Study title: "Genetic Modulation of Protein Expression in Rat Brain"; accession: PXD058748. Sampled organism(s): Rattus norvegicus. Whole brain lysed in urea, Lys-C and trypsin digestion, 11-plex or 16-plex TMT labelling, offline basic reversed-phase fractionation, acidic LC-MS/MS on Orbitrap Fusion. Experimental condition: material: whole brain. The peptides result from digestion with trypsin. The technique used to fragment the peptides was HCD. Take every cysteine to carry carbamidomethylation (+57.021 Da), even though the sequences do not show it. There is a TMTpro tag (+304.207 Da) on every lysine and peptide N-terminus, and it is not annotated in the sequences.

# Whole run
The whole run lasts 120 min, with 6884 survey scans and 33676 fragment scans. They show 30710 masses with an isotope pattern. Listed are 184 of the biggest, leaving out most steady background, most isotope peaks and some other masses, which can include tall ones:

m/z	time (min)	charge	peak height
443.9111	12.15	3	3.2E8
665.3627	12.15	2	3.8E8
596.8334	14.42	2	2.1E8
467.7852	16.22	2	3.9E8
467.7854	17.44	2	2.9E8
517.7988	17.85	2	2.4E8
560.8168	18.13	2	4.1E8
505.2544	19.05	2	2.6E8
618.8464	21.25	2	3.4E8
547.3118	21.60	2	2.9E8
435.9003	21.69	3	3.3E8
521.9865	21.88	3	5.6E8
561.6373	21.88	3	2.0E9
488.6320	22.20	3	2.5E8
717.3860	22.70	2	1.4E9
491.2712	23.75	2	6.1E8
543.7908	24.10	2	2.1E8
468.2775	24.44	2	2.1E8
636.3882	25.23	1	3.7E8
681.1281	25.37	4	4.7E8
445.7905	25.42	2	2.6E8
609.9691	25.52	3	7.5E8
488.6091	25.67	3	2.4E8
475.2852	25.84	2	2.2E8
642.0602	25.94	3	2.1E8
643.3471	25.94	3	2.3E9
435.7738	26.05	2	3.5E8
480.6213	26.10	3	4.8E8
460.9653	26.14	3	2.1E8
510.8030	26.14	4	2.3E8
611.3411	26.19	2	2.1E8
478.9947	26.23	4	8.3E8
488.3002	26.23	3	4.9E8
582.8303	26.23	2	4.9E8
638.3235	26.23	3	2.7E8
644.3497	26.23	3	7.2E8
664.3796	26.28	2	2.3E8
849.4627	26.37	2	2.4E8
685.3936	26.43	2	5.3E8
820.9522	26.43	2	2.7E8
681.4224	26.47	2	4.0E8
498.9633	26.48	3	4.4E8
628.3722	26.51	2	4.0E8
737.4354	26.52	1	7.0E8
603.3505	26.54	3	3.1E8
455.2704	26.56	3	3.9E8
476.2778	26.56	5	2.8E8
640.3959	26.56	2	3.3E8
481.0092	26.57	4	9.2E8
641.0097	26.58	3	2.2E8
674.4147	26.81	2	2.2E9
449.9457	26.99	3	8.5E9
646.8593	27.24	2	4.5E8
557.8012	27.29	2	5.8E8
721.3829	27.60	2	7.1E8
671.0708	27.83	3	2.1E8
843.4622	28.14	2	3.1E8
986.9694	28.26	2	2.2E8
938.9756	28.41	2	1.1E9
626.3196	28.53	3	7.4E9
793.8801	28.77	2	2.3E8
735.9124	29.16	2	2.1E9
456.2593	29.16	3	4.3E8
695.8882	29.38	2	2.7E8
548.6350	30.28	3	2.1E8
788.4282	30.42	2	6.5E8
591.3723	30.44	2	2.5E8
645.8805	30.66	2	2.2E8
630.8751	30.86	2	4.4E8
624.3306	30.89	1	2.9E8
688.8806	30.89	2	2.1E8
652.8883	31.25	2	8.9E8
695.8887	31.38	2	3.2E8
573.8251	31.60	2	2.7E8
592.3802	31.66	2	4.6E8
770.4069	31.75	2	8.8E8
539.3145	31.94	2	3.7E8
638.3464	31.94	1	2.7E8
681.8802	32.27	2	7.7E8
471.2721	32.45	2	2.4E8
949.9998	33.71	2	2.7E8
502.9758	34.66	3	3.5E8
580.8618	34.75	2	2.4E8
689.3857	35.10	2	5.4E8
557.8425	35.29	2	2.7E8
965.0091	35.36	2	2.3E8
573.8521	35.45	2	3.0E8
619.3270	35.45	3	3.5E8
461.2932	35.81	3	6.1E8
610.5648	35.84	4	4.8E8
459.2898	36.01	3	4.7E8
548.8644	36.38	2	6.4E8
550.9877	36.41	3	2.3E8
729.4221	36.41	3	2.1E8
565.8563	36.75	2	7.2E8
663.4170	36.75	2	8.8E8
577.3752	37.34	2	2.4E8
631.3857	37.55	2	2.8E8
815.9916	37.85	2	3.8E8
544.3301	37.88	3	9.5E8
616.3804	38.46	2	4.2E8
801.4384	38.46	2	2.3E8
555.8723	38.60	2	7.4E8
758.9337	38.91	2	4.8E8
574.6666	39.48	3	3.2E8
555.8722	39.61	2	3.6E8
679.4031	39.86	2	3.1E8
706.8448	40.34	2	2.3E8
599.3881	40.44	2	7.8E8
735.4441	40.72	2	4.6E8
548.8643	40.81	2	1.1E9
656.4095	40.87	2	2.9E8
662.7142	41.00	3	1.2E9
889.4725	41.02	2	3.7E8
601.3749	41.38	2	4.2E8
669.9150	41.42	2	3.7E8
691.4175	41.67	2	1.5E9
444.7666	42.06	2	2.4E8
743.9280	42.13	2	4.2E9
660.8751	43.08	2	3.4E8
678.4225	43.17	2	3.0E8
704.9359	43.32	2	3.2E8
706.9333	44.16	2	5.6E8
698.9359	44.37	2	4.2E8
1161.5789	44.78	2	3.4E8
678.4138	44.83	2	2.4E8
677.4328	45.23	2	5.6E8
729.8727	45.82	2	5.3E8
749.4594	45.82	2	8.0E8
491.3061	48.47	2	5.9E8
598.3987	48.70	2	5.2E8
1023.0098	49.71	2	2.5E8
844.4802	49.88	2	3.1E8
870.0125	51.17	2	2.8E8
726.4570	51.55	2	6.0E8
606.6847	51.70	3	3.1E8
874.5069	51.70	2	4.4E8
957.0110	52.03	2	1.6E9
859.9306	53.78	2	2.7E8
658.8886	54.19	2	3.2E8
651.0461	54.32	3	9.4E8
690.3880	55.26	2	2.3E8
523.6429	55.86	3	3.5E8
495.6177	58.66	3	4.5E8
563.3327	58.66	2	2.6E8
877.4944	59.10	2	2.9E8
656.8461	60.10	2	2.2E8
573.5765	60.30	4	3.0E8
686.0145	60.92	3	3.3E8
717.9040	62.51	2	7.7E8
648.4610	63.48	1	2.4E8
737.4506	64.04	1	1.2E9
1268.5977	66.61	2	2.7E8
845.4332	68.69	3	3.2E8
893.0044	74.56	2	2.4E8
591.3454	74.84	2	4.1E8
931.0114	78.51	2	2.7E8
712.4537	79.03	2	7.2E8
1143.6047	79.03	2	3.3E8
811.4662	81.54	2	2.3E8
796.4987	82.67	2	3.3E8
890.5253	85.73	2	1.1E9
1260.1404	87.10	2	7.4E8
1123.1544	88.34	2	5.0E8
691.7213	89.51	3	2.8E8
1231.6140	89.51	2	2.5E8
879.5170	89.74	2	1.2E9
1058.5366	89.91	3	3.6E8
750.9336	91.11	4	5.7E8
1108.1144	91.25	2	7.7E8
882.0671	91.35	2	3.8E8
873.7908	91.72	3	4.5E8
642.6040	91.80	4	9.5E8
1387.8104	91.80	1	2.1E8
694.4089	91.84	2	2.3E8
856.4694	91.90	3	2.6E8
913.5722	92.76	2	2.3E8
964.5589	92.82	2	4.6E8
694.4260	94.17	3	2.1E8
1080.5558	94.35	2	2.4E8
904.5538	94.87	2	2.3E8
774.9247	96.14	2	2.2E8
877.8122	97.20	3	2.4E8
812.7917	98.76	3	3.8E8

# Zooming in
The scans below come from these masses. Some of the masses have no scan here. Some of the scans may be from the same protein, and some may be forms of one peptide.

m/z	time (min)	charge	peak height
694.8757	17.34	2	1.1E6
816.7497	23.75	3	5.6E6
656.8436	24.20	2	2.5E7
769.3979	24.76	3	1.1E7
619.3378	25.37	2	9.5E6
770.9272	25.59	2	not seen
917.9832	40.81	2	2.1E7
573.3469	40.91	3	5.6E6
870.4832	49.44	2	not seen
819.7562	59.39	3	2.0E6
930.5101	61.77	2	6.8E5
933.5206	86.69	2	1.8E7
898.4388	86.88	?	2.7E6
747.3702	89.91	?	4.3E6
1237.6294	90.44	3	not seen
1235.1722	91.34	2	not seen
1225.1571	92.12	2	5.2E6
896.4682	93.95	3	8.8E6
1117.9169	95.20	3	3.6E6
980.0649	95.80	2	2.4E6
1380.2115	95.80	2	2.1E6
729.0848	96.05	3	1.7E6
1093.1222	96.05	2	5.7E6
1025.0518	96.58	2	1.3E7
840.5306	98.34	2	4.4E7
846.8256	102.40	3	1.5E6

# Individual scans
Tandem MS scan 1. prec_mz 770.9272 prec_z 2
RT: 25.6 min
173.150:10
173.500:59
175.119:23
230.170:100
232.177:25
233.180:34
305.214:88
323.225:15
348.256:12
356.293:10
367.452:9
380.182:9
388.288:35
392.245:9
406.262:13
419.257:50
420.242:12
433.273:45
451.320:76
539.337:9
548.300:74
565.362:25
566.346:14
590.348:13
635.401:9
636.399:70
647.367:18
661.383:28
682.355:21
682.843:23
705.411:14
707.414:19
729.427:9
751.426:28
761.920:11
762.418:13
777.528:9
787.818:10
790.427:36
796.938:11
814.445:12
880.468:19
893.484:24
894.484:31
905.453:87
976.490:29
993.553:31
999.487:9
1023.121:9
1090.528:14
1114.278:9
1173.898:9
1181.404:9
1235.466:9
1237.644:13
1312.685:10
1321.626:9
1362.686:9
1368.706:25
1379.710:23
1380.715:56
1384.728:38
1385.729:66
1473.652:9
Sequence: QDLEDANK (confidence 99%)
From: GRIP and coiled-coil domain-containing protein 1 (Gcc1, A6IEA5)
Ion assignments: y1 451.32, y2 565.36, y3 636.40, y4 751.43, y5 880.47, y6 993.55, b1 433.27, b2 548.30, b3 661.38, b4 790.43, b5 905.45, b6 976.49, b7 1090.53, precursor-H2O++ 761.92, precursor-NH3++ 762.42, cleaved tag 305.21

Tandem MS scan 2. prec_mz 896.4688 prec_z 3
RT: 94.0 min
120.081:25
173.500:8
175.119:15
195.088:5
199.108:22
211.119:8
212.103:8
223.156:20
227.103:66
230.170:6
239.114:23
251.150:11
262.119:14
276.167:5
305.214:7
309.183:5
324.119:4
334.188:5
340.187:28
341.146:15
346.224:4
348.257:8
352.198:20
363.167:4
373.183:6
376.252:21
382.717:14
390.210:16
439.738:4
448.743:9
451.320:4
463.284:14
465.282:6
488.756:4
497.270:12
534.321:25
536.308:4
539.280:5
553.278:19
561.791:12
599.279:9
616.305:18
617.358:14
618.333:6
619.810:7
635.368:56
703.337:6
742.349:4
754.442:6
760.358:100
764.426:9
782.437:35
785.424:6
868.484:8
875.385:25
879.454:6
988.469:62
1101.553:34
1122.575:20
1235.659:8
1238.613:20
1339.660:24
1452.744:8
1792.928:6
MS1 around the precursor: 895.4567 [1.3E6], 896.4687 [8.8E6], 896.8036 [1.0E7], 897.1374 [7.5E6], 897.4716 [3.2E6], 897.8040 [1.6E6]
Sequence: ASATFNPELITHILDGSPENTR (confidence 99%)
From: Peroxisomal acyl-coenzyme A oxidase 1 (Acox1, P07872)
Ion assignments: y1 175.12, y2 276.17, y3 390.21, y5 616.31, y6 703.34, y7 760.36, y8 875.39, y9 988.47, y10 1101.55, y11 1238.61, y11++ 619.81, y12 1339.66, y13 1452.74, b1 376.25, b2 463.28, b3 534.32, b4 635.37, b5 782.44, b8 1122.58, b9 1235.66, y3-NH3 373.18, y5-NH3 599.28, y7-H2O 742.35, b4-H2O 617.36, b5-H2O 764.43, b6-NH3 879.45, a1 348.26, a5 754.44, internal-PE-CO 199.11, internal-TH-CO 211.12, internal-NP 212.10, internal-HI-CO 223.16, internal-PE 227.10, internal-TH 239.11, internal-HI 251.15, internal-FN 262.12, internal-ITH-H2O 334.19, internal-PEL 340.19, internal-NPE 341.15, internal-ITH 352.20, internal-TFN 363.17, internal-LITH 465.28, imm. F 120.08, cleaved tag 305.21

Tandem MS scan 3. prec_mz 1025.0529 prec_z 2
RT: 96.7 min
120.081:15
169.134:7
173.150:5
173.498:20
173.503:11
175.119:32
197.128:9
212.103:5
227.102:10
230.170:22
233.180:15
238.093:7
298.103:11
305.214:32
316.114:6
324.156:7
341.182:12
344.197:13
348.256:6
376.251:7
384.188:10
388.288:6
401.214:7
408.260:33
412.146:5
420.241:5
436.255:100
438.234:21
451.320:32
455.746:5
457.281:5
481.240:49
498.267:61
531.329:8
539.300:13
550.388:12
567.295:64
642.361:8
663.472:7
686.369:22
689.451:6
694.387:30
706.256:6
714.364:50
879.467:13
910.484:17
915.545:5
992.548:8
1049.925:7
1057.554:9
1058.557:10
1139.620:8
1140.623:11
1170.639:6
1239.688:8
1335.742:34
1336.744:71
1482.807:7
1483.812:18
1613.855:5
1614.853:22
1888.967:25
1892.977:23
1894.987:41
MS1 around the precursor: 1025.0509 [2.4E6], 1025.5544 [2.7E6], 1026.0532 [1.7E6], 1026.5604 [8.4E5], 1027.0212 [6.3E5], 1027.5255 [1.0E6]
Sequence: MMFPVFLGQPVPPER (confidence 99%)
From: glutathione transferase (Gstt3, A0A8I6GKZ0)
Ion assignments: y1 175.12, y3 401.21, y4 498.27, y6 694.39, y8 879.47, y9 992.55, y10 1139.62, y12 1335.74, y13 1482.81, y14 1613.86, b1 436.26, b2 567.30, b3 714.36, b5 910.48, b6 1057.55, b7 1170.64, y3-NH3 384.19, y4-NH3 481.24, a1 408.26, a2 539.30, a3 686.37, internal-PV-CO 169.13, internal-PV 197.13, internal-PE 227.10, internal-PPE 324.16, internal-FPV 344.20, internal-PVFL 457.28, internal-PVFLGQ 642.36, imm. F 120.08, cleaved tag 305.21, b6 M+1 1058.56, y10 M+1 1140.62

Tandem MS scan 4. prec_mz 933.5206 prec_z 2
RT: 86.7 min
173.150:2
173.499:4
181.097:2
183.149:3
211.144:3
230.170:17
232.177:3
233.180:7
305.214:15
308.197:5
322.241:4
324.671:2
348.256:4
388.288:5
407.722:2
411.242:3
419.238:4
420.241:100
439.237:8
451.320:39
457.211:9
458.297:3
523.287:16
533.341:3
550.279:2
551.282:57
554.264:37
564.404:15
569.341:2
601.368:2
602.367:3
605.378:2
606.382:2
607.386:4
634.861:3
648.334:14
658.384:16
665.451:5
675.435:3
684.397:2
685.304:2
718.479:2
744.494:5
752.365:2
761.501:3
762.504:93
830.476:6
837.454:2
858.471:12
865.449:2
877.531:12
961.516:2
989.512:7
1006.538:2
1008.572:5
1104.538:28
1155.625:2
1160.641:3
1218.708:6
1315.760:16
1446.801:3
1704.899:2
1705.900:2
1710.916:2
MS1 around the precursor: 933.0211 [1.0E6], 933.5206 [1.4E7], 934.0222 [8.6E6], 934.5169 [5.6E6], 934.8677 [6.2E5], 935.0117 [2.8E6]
Sequence: DMPPLMDPTLK (confidence 99%)
From: glutathione transferase (Gstt3, A0A8I6GKZ0)
Ion assignments: y1 451.32, y2 564.40, y3 665.45, y4 762.50, y5 877.53, y6 1008.57, y8 1218.71, y9 1315.76, y9++ 658.38, y10 1446.80, b1 420.24, b2 551.28, b3 648.33, b5 858.47, b6 989.51, b7 1104.54, y4-H2O 744.49, a2 523.29, a5 830.48, a6 961.52, internal-PL-CO 183.15, internal-PL 211.14, internal-PPL 308.20, internal-MPPL 439.24, internal-PLMD 457.21, internal-PPLMD 554.26, cleaved tag 305.21

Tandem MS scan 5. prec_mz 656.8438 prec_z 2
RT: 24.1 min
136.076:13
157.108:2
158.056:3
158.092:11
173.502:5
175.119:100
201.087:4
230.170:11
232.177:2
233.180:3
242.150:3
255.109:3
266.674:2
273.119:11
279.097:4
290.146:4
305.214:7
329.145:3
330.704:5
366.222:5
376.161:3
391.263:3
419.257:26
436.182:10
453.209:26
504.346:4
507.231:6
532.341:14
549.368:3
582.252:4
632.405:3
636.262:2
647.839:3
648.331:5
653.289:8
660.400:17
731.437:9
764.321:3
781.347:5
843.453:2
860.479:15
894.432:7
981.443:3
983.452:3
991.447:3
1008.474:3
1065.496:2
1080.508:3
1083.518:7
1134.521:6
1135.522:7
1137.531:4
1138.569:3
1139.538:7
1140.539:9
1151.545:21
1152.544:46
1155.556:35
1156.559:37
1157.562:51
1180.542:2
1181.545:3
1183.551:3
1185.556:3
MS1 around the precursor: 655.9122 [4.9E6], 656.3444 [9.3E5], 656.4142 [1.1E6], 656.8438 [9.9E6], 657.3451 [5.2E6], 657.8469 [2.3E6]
Sequence: NLQAEYDR (confidence 99%)
From: Dystrophin (Dmd, P11530)
Ion assignments: y1 175.12, y2 290.15, y3 453.21, y4 582.25, y5 653.29, y6 781.35, y7 894.43, b1 419.26, b2 532.34, b3 660.40, b4 731.44, b5 860.48, b7 1138.57, y1-H2O 157.11, y1-NH3 158.09, y2-NH3 273.12, y3-NH3 436.18, y5-NH3 636.26, y6-NH3 764.32, b5-NH3 843.45, a1 391.26, a2 504.35, a3 632.41, precursor-H2O++ 647.84, precursor-NH3++ 648.33, internal-AE 201.09, internal-LQ 242.15, internal-YD 279.10, internal-QAE 329.15, imm. Y 136.08, cleaved tag 305.21

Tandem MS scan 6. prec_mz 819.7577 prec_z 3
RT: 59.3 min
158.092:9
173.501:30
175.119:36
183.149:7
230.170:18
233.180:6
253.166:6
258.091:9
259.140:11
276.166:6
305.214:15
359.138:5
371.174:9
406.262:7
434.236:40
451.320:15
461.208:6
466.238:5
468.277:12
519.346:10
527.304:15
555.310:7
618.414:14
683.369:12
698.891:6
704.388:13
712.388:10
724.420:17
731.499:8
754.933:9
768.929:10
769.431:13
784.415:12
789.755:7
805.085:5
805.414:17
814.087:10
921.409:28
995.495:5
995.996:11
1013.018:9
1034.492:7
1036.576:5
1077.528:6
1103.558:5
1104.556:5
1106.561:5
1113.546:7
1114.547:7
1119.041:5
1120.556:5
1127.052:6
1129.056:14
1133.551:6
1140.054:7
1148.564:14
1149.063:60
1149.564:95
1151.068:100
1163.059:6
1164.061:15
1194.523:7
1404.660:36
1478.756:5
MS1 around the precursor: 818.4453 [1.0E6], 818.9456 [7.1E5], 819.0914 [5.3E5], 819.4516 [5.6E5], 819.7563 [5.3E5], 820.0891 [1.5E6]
Sequence: YSQTLRPICLPCTEGTTR (confidence 99%)
From: Complement C2 (Q7TP05)
Ion assignments: y1 175.12, y2 276.17, y4 434.24, y8 921.41, y8++ 461.21, y9 1034.49, y10 1194.52, y12 1404.66, y17++ 995.50, b1 468.28, b2 555.31, b3 683.37, b4 784.42, b6++ 527.30, b9++ 712.39, b10++ 768.93, y1-NH3 158.09, y2-NH3 259.14, b6-NH3 1036.58, precursor-NH3+++ 814.09, internal-PCT 359.14, internal-PIC 371.17, cleaved tag 305.21, b10++ M+1 769.43, y17++ M+1 996.00

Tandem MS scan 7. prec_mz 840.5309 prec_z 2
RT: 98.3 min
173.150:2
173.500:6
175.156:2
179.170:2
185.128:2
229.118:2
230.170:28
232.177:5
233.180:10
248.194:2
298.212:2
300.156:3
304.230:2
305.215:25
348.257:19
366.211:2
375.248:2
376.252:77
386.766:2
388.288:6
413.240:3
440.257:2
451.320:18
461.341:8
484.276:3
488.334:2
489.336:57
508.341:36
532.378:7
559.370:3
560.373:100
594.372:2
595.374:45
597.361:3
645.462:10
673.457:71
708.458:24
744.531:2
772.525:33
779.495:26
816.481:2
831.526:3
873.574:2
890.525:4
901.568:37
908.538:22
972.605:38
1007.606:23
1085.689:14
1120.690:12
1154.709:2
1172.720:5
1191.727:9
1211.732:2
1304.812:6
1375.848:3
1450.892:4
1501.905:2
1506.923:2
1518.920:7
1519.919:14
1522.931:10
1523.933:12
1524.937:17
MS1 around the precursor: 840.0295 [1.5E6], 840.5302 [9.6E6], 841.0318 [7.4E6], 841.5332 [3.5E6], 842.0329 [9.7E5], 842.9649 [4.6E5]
Sequence: ALALVLQESK (confidence 50%); else LAALVLQESK (confidence 20%); else another sequence or form (confidence 30%)
Ion assignments under the best match: y1 451.32, y5 908.54, y6 1007.61, y7 1120.69, y8 1191.73, y9 1304.81, b1 376.25, b2 489.34, b3 560.37, b4 673.46, b5 772.53, y5-H2O 890.53, b9-H2O 1211.73, a1 348.26, a2 461.34, a3 532.38, a4 645.46, a5 744.53, precursor-H2O++ 831.53, internal-LA 185.13, internal-LAL 298.21, cleaved tag 305.22

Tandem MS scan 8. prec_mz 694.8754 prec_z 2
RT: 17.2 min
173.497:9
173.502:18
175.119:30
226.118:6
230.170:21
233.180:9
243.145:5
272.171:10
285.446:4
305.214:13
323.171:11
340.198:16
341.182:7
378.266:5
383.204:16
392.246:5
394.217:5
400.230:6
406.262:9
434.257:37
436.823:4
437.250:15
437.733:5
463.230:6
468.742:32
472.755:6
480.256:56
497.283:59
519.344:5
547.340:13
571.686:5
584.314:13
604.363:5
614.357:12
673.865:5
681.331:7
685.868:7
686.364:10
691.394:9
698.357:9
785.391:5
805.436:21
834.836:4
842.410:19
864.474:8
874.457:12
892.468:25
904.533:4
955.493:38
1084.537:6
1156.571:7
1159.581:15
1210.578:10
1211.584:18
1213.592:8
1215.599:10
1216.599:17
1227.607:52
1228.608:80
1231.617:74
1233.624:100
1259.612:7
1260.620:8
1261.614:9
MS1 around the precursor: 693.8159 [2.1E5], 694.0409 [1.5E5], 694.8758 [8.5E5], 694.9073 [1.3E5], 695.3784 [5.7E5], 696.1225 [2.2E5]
Sequence: ELGSNSPPQR (confidence 99%)
From: Inactive dipeptidyl peptidase 10 (Dpp10, Q6Q629)
Ion assignments: y1 175.12, y3 400.23, y4 497.28, y5 584.31, y6 698.36, y7 785.39, y8 842.41, y9 955.49, b1 434.26, b2 547.34, b3 604.36, b4 691.39, b5 805.44, b6 892.47, y3-NH3 383.20, y4-NH3 480.26, y6-NH3 681.33, b6-H2O 874.46, a1 406.26, a2 519.34, a6 864.47, precursor-H2O++ 685.87, precursor-NH3++ 686.36, internal-PPQ 323.17, cleaved tag 305.21

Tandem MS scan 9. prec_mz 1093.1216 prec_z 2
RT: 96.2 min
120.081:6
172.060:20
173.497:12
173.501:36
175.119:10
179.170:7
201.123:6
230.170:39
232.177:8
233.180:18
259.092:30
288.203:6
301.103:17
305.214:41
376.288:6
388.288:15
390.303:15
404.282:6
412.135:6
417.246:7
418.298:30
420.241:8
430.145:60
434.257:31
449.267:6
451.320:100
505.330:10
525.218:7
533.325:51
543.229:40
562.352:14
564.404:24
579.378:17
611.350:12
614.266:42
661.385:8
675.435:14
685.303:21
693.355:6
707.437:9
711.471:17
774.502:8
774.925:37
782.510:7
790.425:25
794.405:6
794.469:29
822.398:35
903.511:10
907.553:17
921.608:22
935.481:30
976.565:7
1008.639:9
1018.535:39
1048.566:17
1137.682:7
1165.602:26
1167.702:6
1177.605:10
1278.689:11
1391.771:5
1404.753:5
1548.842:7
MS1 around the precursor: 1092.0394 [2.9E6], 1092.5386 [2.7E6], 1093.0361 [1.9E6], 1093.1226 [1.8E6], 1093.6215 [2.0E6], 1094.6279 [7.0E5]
Sequence: LDQELDFILSQQK (confidence 99%)
From: Nuclear pore glycoprotein p62 (Nup62, P17955)
Ion assignments: y1 451.32, y2 579.38, y3 707.44, y4 794.47, y5 907.55, y7 1167.70, b1 418.30, b2 533.33, b3 661.39, b4 790.43, b5 903.51, b6 1018.54, b7 1165.60, b8 1278.69, b9 1391.77, y2-NH3 562.35, a1 390.30, a2 505.33, imm. F 120.08, cleaved tag 305.21

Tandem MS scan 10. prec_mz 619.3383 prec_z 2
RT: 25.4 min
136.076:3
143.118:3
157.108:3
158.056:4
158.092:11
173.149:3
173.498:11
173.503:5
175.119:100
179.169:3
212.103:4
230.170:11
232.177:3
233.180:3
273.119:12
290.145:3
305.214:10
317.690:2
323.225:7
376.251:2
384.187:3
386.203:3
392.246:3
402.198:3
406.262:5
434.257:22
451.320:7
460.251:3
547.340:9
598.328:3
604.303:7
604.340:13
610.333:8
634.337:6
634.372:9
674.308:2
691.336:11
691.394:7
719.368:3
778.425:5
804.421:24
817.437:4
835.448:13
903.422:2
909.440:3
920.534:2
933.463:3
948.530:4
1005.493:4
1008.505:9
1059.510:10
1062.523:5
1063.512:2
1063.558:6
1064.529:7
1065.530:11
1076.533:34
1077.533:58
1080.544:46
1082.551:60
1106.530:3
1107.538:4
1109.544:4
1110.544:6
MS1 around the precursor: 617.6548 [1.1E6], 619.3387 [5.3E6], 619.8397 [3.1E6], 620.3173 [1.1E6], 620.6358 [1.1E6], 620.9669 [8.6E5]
Sequence: ELSGSGLDR (confidence 99%)
From: Conserved oligomeric Golgi complex subunit 8 (Cog8, A6IYY8)
Ion assignments: y1 175.12, y2 290.15, y4 460.25, y6 604.30, y7 691.34, y8 804.42, b1 434.26, b2 547.34, b3 634.37, b4 691.39, b5 778.43, b6 835.45, b7 948.53, b8 1063.56, y1-H2O 157.11, y1-NH3 158.09, y2-NH3 273.12, y3-NH3 386.20, y7-NH3 674.31, b6-H2O 817.44, a1 406.26, a7 920.53, precursor-H2O++ 610.33, cleaved tag 305.21

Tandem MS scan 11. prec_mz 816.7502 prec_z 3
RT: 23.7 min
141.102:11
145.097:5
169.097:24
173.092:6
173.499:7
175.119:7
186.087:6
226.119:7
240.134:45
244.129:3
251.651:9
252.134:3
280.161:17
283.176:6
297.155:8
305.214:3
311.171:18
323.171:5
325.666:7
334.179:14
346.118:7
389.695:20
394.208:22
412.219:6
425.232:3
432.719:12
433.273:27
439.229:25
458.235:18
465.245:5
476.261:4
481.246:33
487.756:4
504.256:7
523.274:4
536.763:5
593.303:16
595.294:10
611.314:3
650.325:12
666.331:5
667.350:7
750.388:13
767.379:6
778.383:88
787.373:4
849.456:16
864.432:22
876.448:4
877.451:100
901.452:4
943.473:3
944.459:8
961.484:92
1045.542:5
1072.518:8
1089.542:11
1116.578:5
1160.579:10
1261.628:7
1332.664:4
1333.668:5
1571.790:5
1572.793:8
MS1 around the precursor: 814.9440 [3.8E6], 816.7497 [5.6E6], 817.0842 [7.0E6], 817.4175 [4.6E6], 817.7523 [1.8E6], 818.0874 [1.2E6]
Sequence: QCGQVPAAATAQPPTAHGPER (confidence 99%)
From: BAG family molecular chaperone regulator 3 (Bag3, A6IA08)
Ion assignments: y1 175.12, y4 458.24, y5 595.29, y6 666.33, y7 767.38, y8 864.43, y8++ 432.72, y9 961.48, y9++ 481.25, y10 1089.54, y11 1160.58, y12 1261.63, y13 1332.66, y16 1571.79, b1 433.27, b2 593.30, b3 650.33, b4 778.38, b5 877.45, b7 1045.54, b8 1116.58, y9-H2O 943.47, y9-NH3 944.46, y10-NH3 1072.52, y10-NH3++ 536.76, a4 750.39, a5 849.46, internal-PA-CO 141.10, internal-AT-CO 145.10, internal-PA 169.10, internal-AT 173.09, internal-GQ 186.09, internal-QP 226.12, internal-PAA 240.13, internal-AAT 244.13, internal-AQP 297.16, internal-PAAA 311.17, internal-QPP 323.17, internal-CGQ 346.12, internal-AQPP 394.21, internal-PAAAT 412.22, internal-PPTAH 504.26, cleaved tag 305.21, y13 M+1 1333.67, y16 M+1 1572.79

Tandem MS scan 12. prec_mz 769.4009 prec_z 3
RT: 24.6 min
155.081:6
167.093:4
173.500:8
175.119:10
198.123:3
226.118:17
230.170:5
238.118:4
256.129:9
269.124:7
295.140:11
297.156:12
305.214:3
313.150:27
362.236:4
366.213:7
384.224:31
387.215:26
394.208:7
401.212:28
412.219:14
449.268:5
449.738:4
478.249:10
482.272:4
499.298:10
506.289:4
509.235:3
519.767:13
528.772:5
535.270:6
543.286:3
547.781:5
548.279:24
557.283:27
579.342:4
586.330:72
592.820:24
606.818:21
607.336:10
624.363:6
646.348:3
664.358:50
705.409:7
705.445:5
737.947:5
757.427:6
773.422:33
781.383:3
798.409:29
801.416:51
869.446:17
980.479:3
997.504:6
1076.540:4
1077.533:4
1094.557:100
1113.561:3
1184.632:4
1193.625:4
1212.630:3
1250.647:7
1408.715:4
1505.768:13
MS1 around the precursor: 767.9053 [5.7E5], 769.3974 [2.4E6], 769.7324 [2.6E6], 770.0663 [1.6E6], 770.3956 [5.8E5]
Sequence: GSGTGHPGTGVPQAPDSPAGVR (confidence 99%)
From: Beta-1-syntrophin (Sntb1, A6HRH8)
Ion assignments: y1 175.12, y5 499.30, y6 586.33, y8 798.41, y9 869.45, y10 997.50, y11 1094.56, y11++ 547.78, y12 1193.63, y13 1250.65, y15 1408.72, y16 1505.77, b1 362.24, b2 449.27, b3 506.29, b4 607.34, b5 664.36, b6 801.42, b6++ 401.21, b7++ 449.74, b8++ 478.25, b9++ 528.77, b10 1113.56, b10++ 557.28, b11 1212.63, b11++ 606.82, y5-NH3 482.27, y8-NH3 781.38, y10-NH3 980.48, y11-H2O 1076.54, y11-NH3 1077.53, b5-H2O 646.35, b9-H2O++ 519.77, b10-H2O++ 548.28, a4 579.34, a6 773.42, a11 1184.63, internal-PG 155.08, internal-PQ-CO 198.12, internal-PQ 226.12, internal-PGT-H2O 238.12, internal-PGT 256.13, internal-PQA 297.16, internal-PGTG 313.15, internal-PQAP 394.21, internal-PGTGV 412.22, internal-PQAPD 509.24, cleaved tag 305.21

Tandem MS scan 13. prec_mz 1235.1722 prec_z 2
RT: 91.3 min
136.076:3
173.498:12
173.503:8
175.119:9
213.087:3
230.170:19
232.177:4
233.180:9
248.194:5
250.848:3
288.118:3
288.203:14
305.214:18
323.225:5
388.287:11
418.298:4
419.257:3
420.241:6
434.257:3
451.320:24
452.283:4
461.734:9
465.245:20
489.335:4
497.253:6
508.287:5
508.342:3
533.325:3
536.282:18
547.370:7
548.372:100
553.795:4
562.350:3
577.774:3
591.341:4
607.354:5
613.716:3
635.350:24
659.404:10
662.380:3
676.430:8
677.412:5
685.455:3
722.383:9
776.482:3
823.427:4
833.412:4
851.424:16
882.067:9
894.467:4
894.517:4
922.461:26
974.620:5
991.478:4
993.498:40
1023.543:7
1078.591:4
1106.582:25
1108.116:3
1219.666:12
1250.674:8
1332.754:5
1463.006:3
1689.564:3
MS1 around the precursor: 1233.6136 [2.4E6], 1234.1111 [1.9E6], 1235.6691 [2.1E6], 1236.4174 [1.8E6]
Sequence: CAVSEAAIILNSCVEPK (confidence 99%)
From: Zinc finger RNA-binding protein (Zfr, Q562A2)
Ion assignments: y1 451.32, y2 548.37, y3 677.41, y4 776.48, y6 1023.54, y8 1250.67, b1 465.25, b2 536.28, b3 635.35, b4 722.38, b5 851.42, b6 922.46, b7 993.50, b8 1106.58, b9 1219.67, b10 1332.75, y3-H2O 659.40, b5-H2O 833.41, a2 508.29, a3 607.35, a5 823.43, a6 894.47, a8 1078.59, internal-SEA 288.12, cleaved tag 305.21

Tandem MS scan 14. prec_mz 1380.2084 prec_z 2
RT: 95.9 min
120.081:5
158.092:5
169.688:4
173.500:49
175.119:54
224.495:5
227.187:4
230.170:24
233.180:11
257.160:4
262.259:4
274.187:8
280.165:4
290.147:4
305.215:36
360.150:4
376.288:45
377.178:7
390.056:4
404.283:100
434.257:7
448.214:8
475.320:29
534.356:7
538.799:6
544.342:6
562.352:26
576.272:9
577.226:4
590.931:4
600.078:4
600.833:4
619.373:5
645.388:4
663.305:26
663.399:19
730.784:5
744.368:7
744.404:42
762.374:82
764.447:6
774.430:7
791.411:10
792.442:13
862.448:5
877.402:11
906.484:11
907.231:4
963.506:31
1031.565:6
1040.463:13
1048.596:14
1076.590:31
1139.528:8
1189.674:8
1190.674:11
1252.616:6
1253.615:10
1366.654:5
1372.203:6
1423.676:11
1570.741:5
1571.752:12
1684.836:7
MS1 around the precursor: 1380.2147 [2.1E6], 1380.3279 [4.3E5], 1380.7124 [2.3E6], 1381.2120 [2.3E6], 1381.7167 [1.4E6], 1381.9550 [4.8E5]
Sequence: VASTENGIIFGNIVYDVSGAASDR (confidence 99%)
From: Coatomer subunit beta (Copb1, P23514)
Ion assignments: y1 175.12, y2 290.15, y3 377.18, y4 448.21, y6 576.27, y7 663.31, y8 762.37, y9 877.40, y10 1040.46, y11 1139.53, y12 1252.62, y13 1366.65, y14 1423.68, y15 1570.74, b1 404.28, b2 475.32, b3 562.35, b4 663.40, b5 792.44, b6 906.48, b7 963.51, b8 1076.59, b9 1189.67, y1-NH3 158.09, y3-NH3 360.15, y8-H2O 744.37, b3-H2O 544.34, b4-H2O 645.39, b5-H2O 774.43, a1 376.29, a3 534.36, a5 764.45, a8 1048.60, imm. F 120.08, cleaved tag 305.22, b9 M+1 1190.67

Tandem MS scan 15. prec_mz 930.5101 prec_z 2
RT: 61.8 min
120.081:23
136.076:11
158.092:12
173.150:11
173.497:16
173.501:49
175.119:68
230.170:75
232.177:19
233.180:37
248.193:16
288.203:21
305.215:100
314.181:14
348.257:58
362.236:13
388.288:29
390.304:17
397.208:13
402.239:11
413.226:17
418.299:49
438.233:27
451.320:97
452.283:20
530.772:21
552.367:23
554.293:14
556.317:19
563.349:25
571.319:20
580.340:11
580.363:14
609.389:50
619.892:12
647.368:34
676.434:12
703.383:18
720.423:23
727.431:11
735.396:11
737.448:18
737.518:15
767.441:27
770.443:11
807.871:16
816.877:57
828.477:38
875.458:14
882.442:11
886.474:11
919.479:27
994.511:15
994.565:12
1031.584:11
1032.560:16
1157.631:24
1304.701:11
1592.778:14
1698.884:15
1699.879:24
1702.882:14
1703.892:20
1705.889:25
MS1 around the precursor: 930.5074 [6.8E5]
Sequence: GGHFYQVPVPLADR (confidence 99%)
From: Small ribosomal subunit protein uS7m (Mrps7, Q5I0K8)
Ion assignments: y1 175.12, y5 571.32, y7 767.44, y9 994.57, y10 1157.63, y11 1304.70, b1 362.24, b3 556.32, b4 703.38, b6 994.51, y1-NH3 158.09, y5-NH3 554.29, imm. F 120.08, imm. Y 136.08, cleaved tag 305.22

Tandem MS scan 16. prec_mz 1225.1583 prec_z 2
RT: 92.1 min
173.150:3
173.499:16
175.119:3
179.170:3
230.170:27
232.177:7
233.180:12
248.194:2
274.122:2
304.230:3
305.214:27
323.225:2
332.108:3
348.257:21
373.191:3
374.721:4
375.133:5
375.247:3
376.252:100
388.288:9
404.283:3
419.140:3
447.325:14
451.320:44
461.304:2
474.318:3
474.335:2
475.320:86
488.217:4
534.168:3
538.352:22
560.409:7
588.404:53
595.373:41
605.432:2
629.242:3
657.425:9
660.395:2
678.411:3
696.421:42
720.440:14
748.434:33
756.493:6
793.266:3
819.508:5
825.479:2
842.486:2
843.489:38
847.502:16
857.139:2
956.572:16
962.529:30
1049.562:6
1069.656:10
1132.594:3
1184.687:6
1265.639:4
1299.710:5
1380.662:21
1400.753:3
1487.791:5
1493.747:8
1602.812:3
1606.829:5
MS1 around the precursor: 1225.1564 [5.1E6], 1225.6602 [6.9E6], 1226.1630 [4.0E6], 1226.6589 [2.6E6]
Sequence: AVLCVDSTDDLLFTGSK (confidence 99%)
From: Kinesin-like protein KIF21A (Kif21a, D3ZCG2)
Ion assignments: y1 451.32, y2 538.35, y3 595.37, y4 696.42, y5 843.49, y6 956.57, y7 1069.66, y8 1184.69, y9 1299.71, y10 1400.75, y11 1487.79, y12 1602.81, b1 376.25, b2 475.32, b3 588.40, b4 748.43, b5 847.50, b6 962.53, b7 1049.56, b9 1265.64, b10 1380.66, b11 1493.75, b12 1606.83, y4-H2O 678.41, y5-H2O 825.48, b8-H2O 1132.59, a1 348.26, a2 447.33, a3 560.41, a4 720.44, a5 819.51, internal-LC 274.12, internal-TDD 332.11, internal-VLC 373.19, internal-CVD 375.13, internal-DSTD 419.14, internal-LCVD 488.22, cleaved tag 305.21

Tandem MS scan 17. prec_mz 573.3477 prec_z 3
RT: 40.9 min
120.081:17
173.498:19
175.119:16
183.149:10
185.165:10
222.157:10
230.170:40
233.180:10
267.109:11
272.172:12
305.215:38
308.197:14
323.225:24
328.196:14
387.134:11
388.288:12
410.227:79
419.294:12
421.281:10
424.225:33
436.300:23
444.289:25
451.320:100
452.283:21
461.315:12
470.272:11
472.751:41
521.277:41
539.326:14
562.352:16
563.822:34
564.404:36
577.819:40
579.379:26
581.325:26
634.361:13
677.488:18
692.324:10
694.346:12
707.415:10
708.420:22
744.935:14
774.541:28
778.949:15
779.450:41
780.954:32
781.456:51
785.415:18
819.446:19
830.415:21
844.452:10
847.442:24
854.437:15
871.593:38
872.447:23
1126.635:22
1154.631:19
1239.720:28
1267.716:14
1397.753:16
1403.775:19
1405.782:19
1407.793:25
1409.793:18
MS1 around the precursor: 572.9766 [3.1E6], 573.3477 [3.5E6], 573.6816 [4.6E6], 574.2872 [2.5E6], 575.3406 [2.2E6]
Sequence: RPCEPPLIK (confidence 99%)
From: 25/26-hydroxycholesterol 7alpha-hydroxylase (Cyp7b1, A6IHA6)
Ion assignments: y1 451.32, y2 564.40, y3 677.49, y4 774.54, y5 871.59, y5++ 436.30, b1 461.32, b4 847.44, b4++ 424.23, b5++ 472.75, b6++ 521.28, b7 1154.63, b7++ 577.82, b8 1267.72, b8++ 634.36, y8-H2O 1239.72, b4-NH3 830.42, a4 819.45, a7 1126.64, internal-PPL 308.20, internal-PCE 387.13, internal-PPLI 421.28, cleaved tag 305.22

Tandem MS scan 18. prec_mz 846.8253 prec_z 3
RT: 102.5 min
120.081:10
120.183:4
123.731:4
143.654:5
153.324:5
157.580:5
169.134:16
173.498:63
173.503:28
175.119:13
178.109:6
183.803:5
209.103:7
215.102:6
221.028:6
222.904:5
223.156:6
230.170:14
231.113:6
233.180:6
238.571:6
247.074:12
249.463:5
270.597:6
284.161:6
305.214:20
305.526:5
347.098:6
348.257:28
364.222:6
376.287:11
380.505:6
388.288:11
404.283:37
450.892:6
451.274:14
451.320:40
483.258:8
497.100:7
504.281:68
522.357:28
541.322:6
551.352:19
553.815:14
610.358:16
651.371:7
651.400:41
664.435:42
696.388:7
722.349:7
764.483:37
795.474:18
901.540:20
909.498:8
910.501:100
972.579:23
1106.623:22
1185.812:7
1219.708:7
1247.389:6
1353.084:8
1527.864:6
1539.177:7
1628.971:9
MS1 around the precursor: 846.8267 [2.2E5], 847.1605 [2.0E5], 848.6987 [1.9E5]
Sequence: VFLMDPVIFTVAHLEAK (confidence 99%)
From: Adhesion G protein-coupled receptor L1 (Adgrl1, O88917)
Ion assignments: y1 451.32, y2 522.36, y3 651.40, y4 764.48, y5 901.54, y5++ 451.27, y6 972.58, y12 1628.97, b1 404.28, b2 551.35, b3 664.44, b4 795.47, b5 910.50, b7 1106.62, b8 1219.71, a1 376.29, internal-AH 209.10, internal-MD 247.07, imm. F 120.08, cleaved tag 305.21

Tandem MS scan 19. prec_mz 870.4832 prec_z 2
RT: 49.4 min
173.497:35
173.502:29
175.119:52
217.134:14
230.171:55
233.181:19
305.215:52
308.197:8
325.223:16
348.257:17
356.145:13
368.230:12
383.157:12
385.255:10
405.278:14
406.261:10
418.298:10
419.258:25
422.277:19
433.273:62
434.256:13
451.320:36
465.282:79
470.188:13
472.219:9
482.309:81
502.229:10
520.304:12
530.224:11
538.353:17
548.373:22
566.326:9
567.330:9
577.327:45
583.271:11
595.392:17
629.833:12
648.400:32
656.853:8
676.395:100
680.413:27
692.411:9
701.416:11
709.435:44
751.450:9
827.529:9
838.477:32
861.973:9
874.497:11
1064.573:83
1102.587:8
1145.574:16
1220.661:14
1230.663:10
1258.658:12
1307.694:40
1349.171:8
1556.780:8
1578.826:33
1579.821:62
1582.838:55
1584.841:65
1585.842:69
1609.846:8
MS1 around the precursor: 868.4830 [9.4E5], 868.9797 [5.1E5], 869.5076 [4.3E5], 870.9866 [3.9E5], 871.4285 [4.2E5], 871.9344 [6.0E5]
Sequence: QSGVPEENLPPIR (confidence 99%)
From: RNA polymerase II-associated protein 3 (Rpap3, Q68FQ7)
Ion assignments: y1 175.12, y3 385.26, y4 482.31, y5 595.39, y6 709.44, y7 838.48, y9 1064.57, y11 1220.66, y12 1307.69, b1 433.27, b2 520.30, b3 577.33, b4 676.40, b8 1145.57, b9 1258.66, y3-NH3 368.23, y4-NH3 465.28, y6-NH3 692.41, a1 405.28, a4 648.40, a9 1230.66, precursor-NH3++ 861.97, internal-LPP 308.20, internal-PEE 356.15, internal-PEEN 470.19, internal-PEENL 583.27, cleaved tag 305.22

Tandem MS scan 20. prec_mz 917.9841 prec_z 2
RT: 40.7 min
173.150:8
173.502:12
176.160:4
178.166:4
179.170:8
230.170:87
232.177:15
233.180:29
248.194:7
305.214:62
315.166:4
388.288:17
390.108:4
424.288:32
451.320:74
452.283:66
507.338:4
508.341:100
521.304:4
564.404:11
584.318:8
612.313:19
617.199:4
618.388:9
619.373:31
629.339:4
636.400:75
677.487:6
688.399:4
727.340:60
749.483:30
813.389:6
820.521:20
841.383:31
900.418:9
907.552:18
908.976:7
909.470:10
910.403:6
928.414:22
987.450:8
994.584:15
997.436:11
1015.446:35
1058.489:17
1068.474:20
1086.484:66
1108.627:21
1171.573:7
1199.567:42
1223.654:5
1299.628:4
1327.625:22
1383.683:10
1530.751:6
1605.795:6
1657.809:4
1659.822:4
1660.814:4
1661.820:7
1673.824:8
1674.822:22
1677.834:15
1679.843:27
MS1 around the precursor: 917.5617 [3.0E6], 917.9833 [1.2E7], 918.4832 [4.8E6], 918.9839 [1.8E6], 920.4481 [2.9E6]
Sequence: FCDNSSAIQGK (confidence 99%)
From: Phosphoribosylformylglycinamidine synthase (Pfas, D4AB17)
Ion assignments: y1 451.32, y2 508.34, y3 636.40, y4 749.48, y5 820.52, y6 907.55, y7 994.58, y8 1108.63, y9 1223.65, y10 1383.68, b1 452.28, b2 612.31, b3 727.34, b4 841.38, b5 928.41, b6 1015.45, b7 1086.48, b8 1199.57, b9 1327.63, y3-H2O 618.39, y3-NH3 619.37, b5-H2O 910.40, b6-H2O 997.44, b7-H2O 1068.47, a1 424.29, a2 584.32, a4 813.39, a5 900.42, a6 987.45, a7 1058.49, a8 1171.57, a9 1299.63, precursor-H2O++ 908.98, precursor-NH3++ 909.47, internal-CDN 390.11, cleaved tag 305.21

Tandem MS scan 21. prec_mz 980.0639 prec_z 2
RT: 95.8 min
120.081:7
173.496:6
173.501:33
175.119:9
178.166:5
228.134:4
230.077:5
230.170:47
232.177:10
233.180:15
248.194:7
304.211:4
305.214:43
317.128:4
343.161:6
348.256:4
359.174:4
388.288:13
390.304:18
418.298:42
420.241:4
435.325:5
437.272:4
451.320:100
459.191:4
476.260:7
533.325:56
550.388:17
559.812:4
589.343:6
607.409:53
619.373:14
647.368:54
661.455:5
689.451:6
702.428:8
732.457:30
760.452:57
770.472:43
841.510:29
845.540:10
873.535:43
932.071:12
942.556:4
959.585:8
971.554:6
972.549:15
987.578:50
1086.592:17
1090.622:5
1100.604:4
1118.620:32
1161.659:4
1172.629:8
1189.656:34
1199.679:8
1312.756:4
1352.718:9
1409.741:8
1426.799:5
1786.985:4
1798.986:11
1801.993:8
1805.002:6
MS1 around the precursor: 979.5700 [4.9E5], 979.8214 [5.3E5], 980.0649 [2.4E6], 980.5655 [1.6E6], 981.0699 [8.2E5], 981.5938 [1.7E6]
Sequence: LDNLLNMAYGVK (confidence 99%)
From: ELAV-like protein 4 (Elavl4, O09032) (or a close relative)
Ion assignments: y1 451.32, y2 550.39, y3 607.41, y4 770.47, y5 841.51, y6 972.55, y7 1086.59, y8 1199.68, y9 1312.76, y10 1426.80, b1 418.30, b2 533.33, b3 647.37, b4 760.45, b5 873.54, b6 987.58, b7 1118.62, b8 1189.66, b9 1352.72, b10 1409.74, b7-H2O 1100.60, b8-NH3 1172.63, a1 390.30, a3 619.37, a4 732.46, a5 845.54, a6 959.59, a7 1090.62, a8 1161.66, precursor-NH3++ 971.55, internal-NL 228.13, internal-DN 230.08, internal-NMA 317.13, internal-DNL 343.16, internal-LNM 359.17, cleaved tag 305.21

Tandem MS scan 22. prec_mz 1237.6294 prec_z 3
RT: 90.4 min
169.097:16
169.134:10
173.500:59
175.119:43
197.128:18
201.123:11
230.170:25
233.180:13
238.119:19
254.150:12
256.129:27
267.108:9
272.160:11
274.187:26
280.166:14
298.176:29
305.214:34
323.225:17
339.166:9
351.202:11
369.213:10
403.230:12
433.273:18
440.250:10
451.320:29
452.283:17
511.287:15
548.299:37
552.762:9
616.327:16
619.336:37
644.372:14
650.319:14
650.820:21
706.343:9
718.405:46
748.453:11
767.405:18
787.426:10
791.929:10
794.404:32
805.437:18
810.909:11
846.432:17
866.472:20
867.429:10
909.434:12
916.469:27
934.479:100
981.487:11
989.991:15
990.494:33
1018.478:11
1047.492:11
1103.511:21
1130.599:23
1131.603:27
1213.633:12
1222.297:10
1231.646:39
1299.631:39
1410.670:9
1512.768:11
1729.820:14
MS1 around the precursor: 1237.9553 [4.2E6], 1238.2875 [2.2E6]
Sequence: QDAVSEPVTPASLAALQSDVQPVGHDYVEEVR (confidence 90%)
From: Zinc finger RNA-binding protein (Zfr, Q562A2)
Ion assignments: y1 175.12, y2 274.19, y3 403.23, y6 794.40, y7 909.43, y9 1103.51, y11 1299.63, y11++ 650.32, b1 433.27, b2 548.30, b3 619.34, b4 718.41, b5 805.44, b6 934.48, b8 1130.60, b9 1231.65, y12-NH3 1410.67, b5-H2O 787.43, b6-H2O 916.47, b9-H2O 1213.63, internal-PA 169.10, internal-PV-CO 169.13, internal-PV 197.13, internal-VT 201.12, internal-PAS-H2O 238.12, internal-PVG 254.15, internal-PAS 256.13, internal-ASL 272.16, internal-PVT-H2O 280.17, internal-PVT 298.18, internal-VTPA 369.21, internal-PASLA 440.25, internal-PASLAA 511.29, cleaved tag 305.21, y11++ M+1 650.82, b8 M+1 1131.60

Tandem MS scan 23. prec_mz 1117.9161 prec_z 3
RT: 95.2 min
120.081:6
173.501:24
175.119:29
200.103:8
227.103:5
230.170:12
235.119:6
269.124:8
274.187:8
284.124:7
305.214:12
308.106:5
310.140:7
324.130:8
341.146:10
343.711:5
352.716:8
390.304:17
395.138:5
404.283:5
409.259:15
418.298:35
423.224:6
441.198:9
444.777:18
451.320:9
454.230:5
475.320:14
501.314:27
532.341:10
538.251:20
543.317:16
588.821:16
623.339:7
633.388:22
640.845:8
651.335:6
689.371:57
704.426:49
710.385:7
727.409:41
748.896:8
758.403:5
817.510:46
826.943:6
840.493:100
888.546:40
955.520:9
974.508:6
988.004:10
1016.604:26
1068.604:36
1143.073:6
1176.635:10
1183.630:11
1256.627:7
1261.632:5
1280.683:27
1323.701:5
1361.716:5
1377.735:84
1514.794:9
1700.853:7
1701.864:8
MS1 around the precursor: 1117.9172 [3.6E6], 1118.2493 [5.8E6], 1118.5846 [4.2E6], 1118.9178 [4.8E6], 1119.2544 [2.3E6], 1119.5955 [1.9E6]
Sequence: LGGTALAQCFSQLGEHPPDLDLPENLVR (confidence 99%)
From: Phosphoribosylformylglycinamidine synthase (Pfas, D4AB17)
Ion assignments: y1 175.12, y2 274.19, y4 501.31, y6 727.41, y7 840.49, y8 955.52, y9 1068.60, y10 1183.63, y11 1280.68, y11++ 640.85, y12 1377.74, y12++ 689.37, y13 1514.79, y15 1700.85, b1 418.30, b2 475.32, b3 532.34, b4 633.39, b5 704.43, b6 817.51, b7 888.55, b8 1016.60, b9 1176.64, b10 1323.70, b16++ 988.00, b21++ 1256.63, y6-NH3 710.39, y13-H2O++ 748.90, a1 390.30, internal-AQ 200.10, internal-PE 227.10, internal-HP 235.12, internal-CF 308.11, internal-PPD 310.14, internal-GEH 324.13, internal-PEN 341.15, internal-CFS 395.14, internal-PPDL 423.22, internal-PDLD 441.20, internal-LPEN 454.23, internal-PPDLD 538.25, internal-PPDLDL 651.34, imm. F 120.08, cleaved tag 305.21, y15 M+1 1701.86

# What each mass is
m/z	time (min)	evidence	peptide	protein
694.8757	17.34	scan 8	ELGSNSPPQR	Dpp10
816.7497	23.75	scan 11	QCGQVPAAATAQPPTAHGPER	Bag3
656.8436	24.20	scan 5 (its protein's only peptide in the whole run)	NLQAEYDR	Dmd (rests on one peptide)
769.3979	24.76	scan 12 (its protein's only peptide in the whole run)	GSGTGHPGTGVPQAPDSPAGVR	Sntb1 (rests on one peptide)
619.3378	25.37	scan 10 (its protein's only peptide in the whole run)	ELSGSGLDR	Cog8 (rests on one peptide)
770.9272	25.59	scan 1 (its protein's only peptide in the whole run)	QDLEDANK	Gcc1 (rests on one peptide)
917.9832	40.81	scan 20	FCDNSSAIQGK	Pfas
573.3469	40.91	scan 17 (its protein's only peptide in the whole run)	RPCEPPLIK	Cyp7b1 (rests on one peptide)
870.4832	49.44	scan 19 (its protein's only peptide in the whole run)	QSGVPEENLPPIR	Rpap3 (rests on one peptide)
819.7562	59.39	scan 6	YSQTLRPICLPCTEGTTR	Complement C2 (Q7TP05)
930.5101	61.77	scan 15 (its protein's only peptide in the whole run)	GGHFYQVPVPLADR	Mrps7 (rests on one peptide)
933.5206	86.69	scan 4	DMPPLMDPTLK	Gstt3
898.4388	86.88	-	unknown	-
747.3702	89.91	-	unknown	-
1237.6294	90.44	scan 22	QDAVSEPVTPASLAALQSDVQPVGHDYVEEVR	Zfr
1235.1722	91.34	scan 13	CAVSEAAIILNSCVEPK	Zfr
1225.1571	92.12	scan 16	AVLCVDSTDDLLFTGSK	Kif21a
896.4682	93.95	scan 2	ASATFNPELITHILDGSPENTR	Acox1
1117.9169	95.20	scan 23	LGGTALAQCFSQLGEHPPDLDLPENLVR	Pfas
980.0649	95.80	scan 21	LDNLLNMAYGVK	Elavl4 (or a close relative)
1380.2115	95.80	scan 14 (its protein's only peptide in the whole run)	VASTENGIIFGNIVYDVSGAASDR	Copb1 (rests on one peptide)
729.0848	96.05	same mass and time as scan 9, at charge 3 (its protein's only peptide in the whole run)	LDQELDFILSQQK	Nup62 (rests on one peptide)
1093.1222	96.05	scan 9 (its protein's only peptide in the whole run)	LDQELDFILSQQK	Nup62 (rests on one peptide)
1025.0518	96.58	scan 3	MMFPVFLGQPVPPER	Gstt3
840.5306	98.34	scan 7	ALALVLQESK (uncertain)	-
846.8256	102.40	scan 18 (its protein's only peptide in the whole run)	VFLMDPVIFTVAHLEAK	Adgrl1 (rests on one peptide)

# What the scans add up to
- Scans 3 and 4: 2 peptides of glutathione transferase (Gstt3, A0A8I6GKZ0). These scans cover residues 175-189 and 276-286 of its 298 residues.
- Scans 13 and 22: 2 peptides of Zinc finger RNA-binding protein (Zfr, Q562A2). These scans cover residues 541-572 and 843-859 of its 1073 residues.
- Scans 20 and 23: 2 peptides of Phosphoribosylformylglycinamidine synthase (Pfas, D4AB17). These scans cover residues 269-279 and 862-889 of its 1337 residues.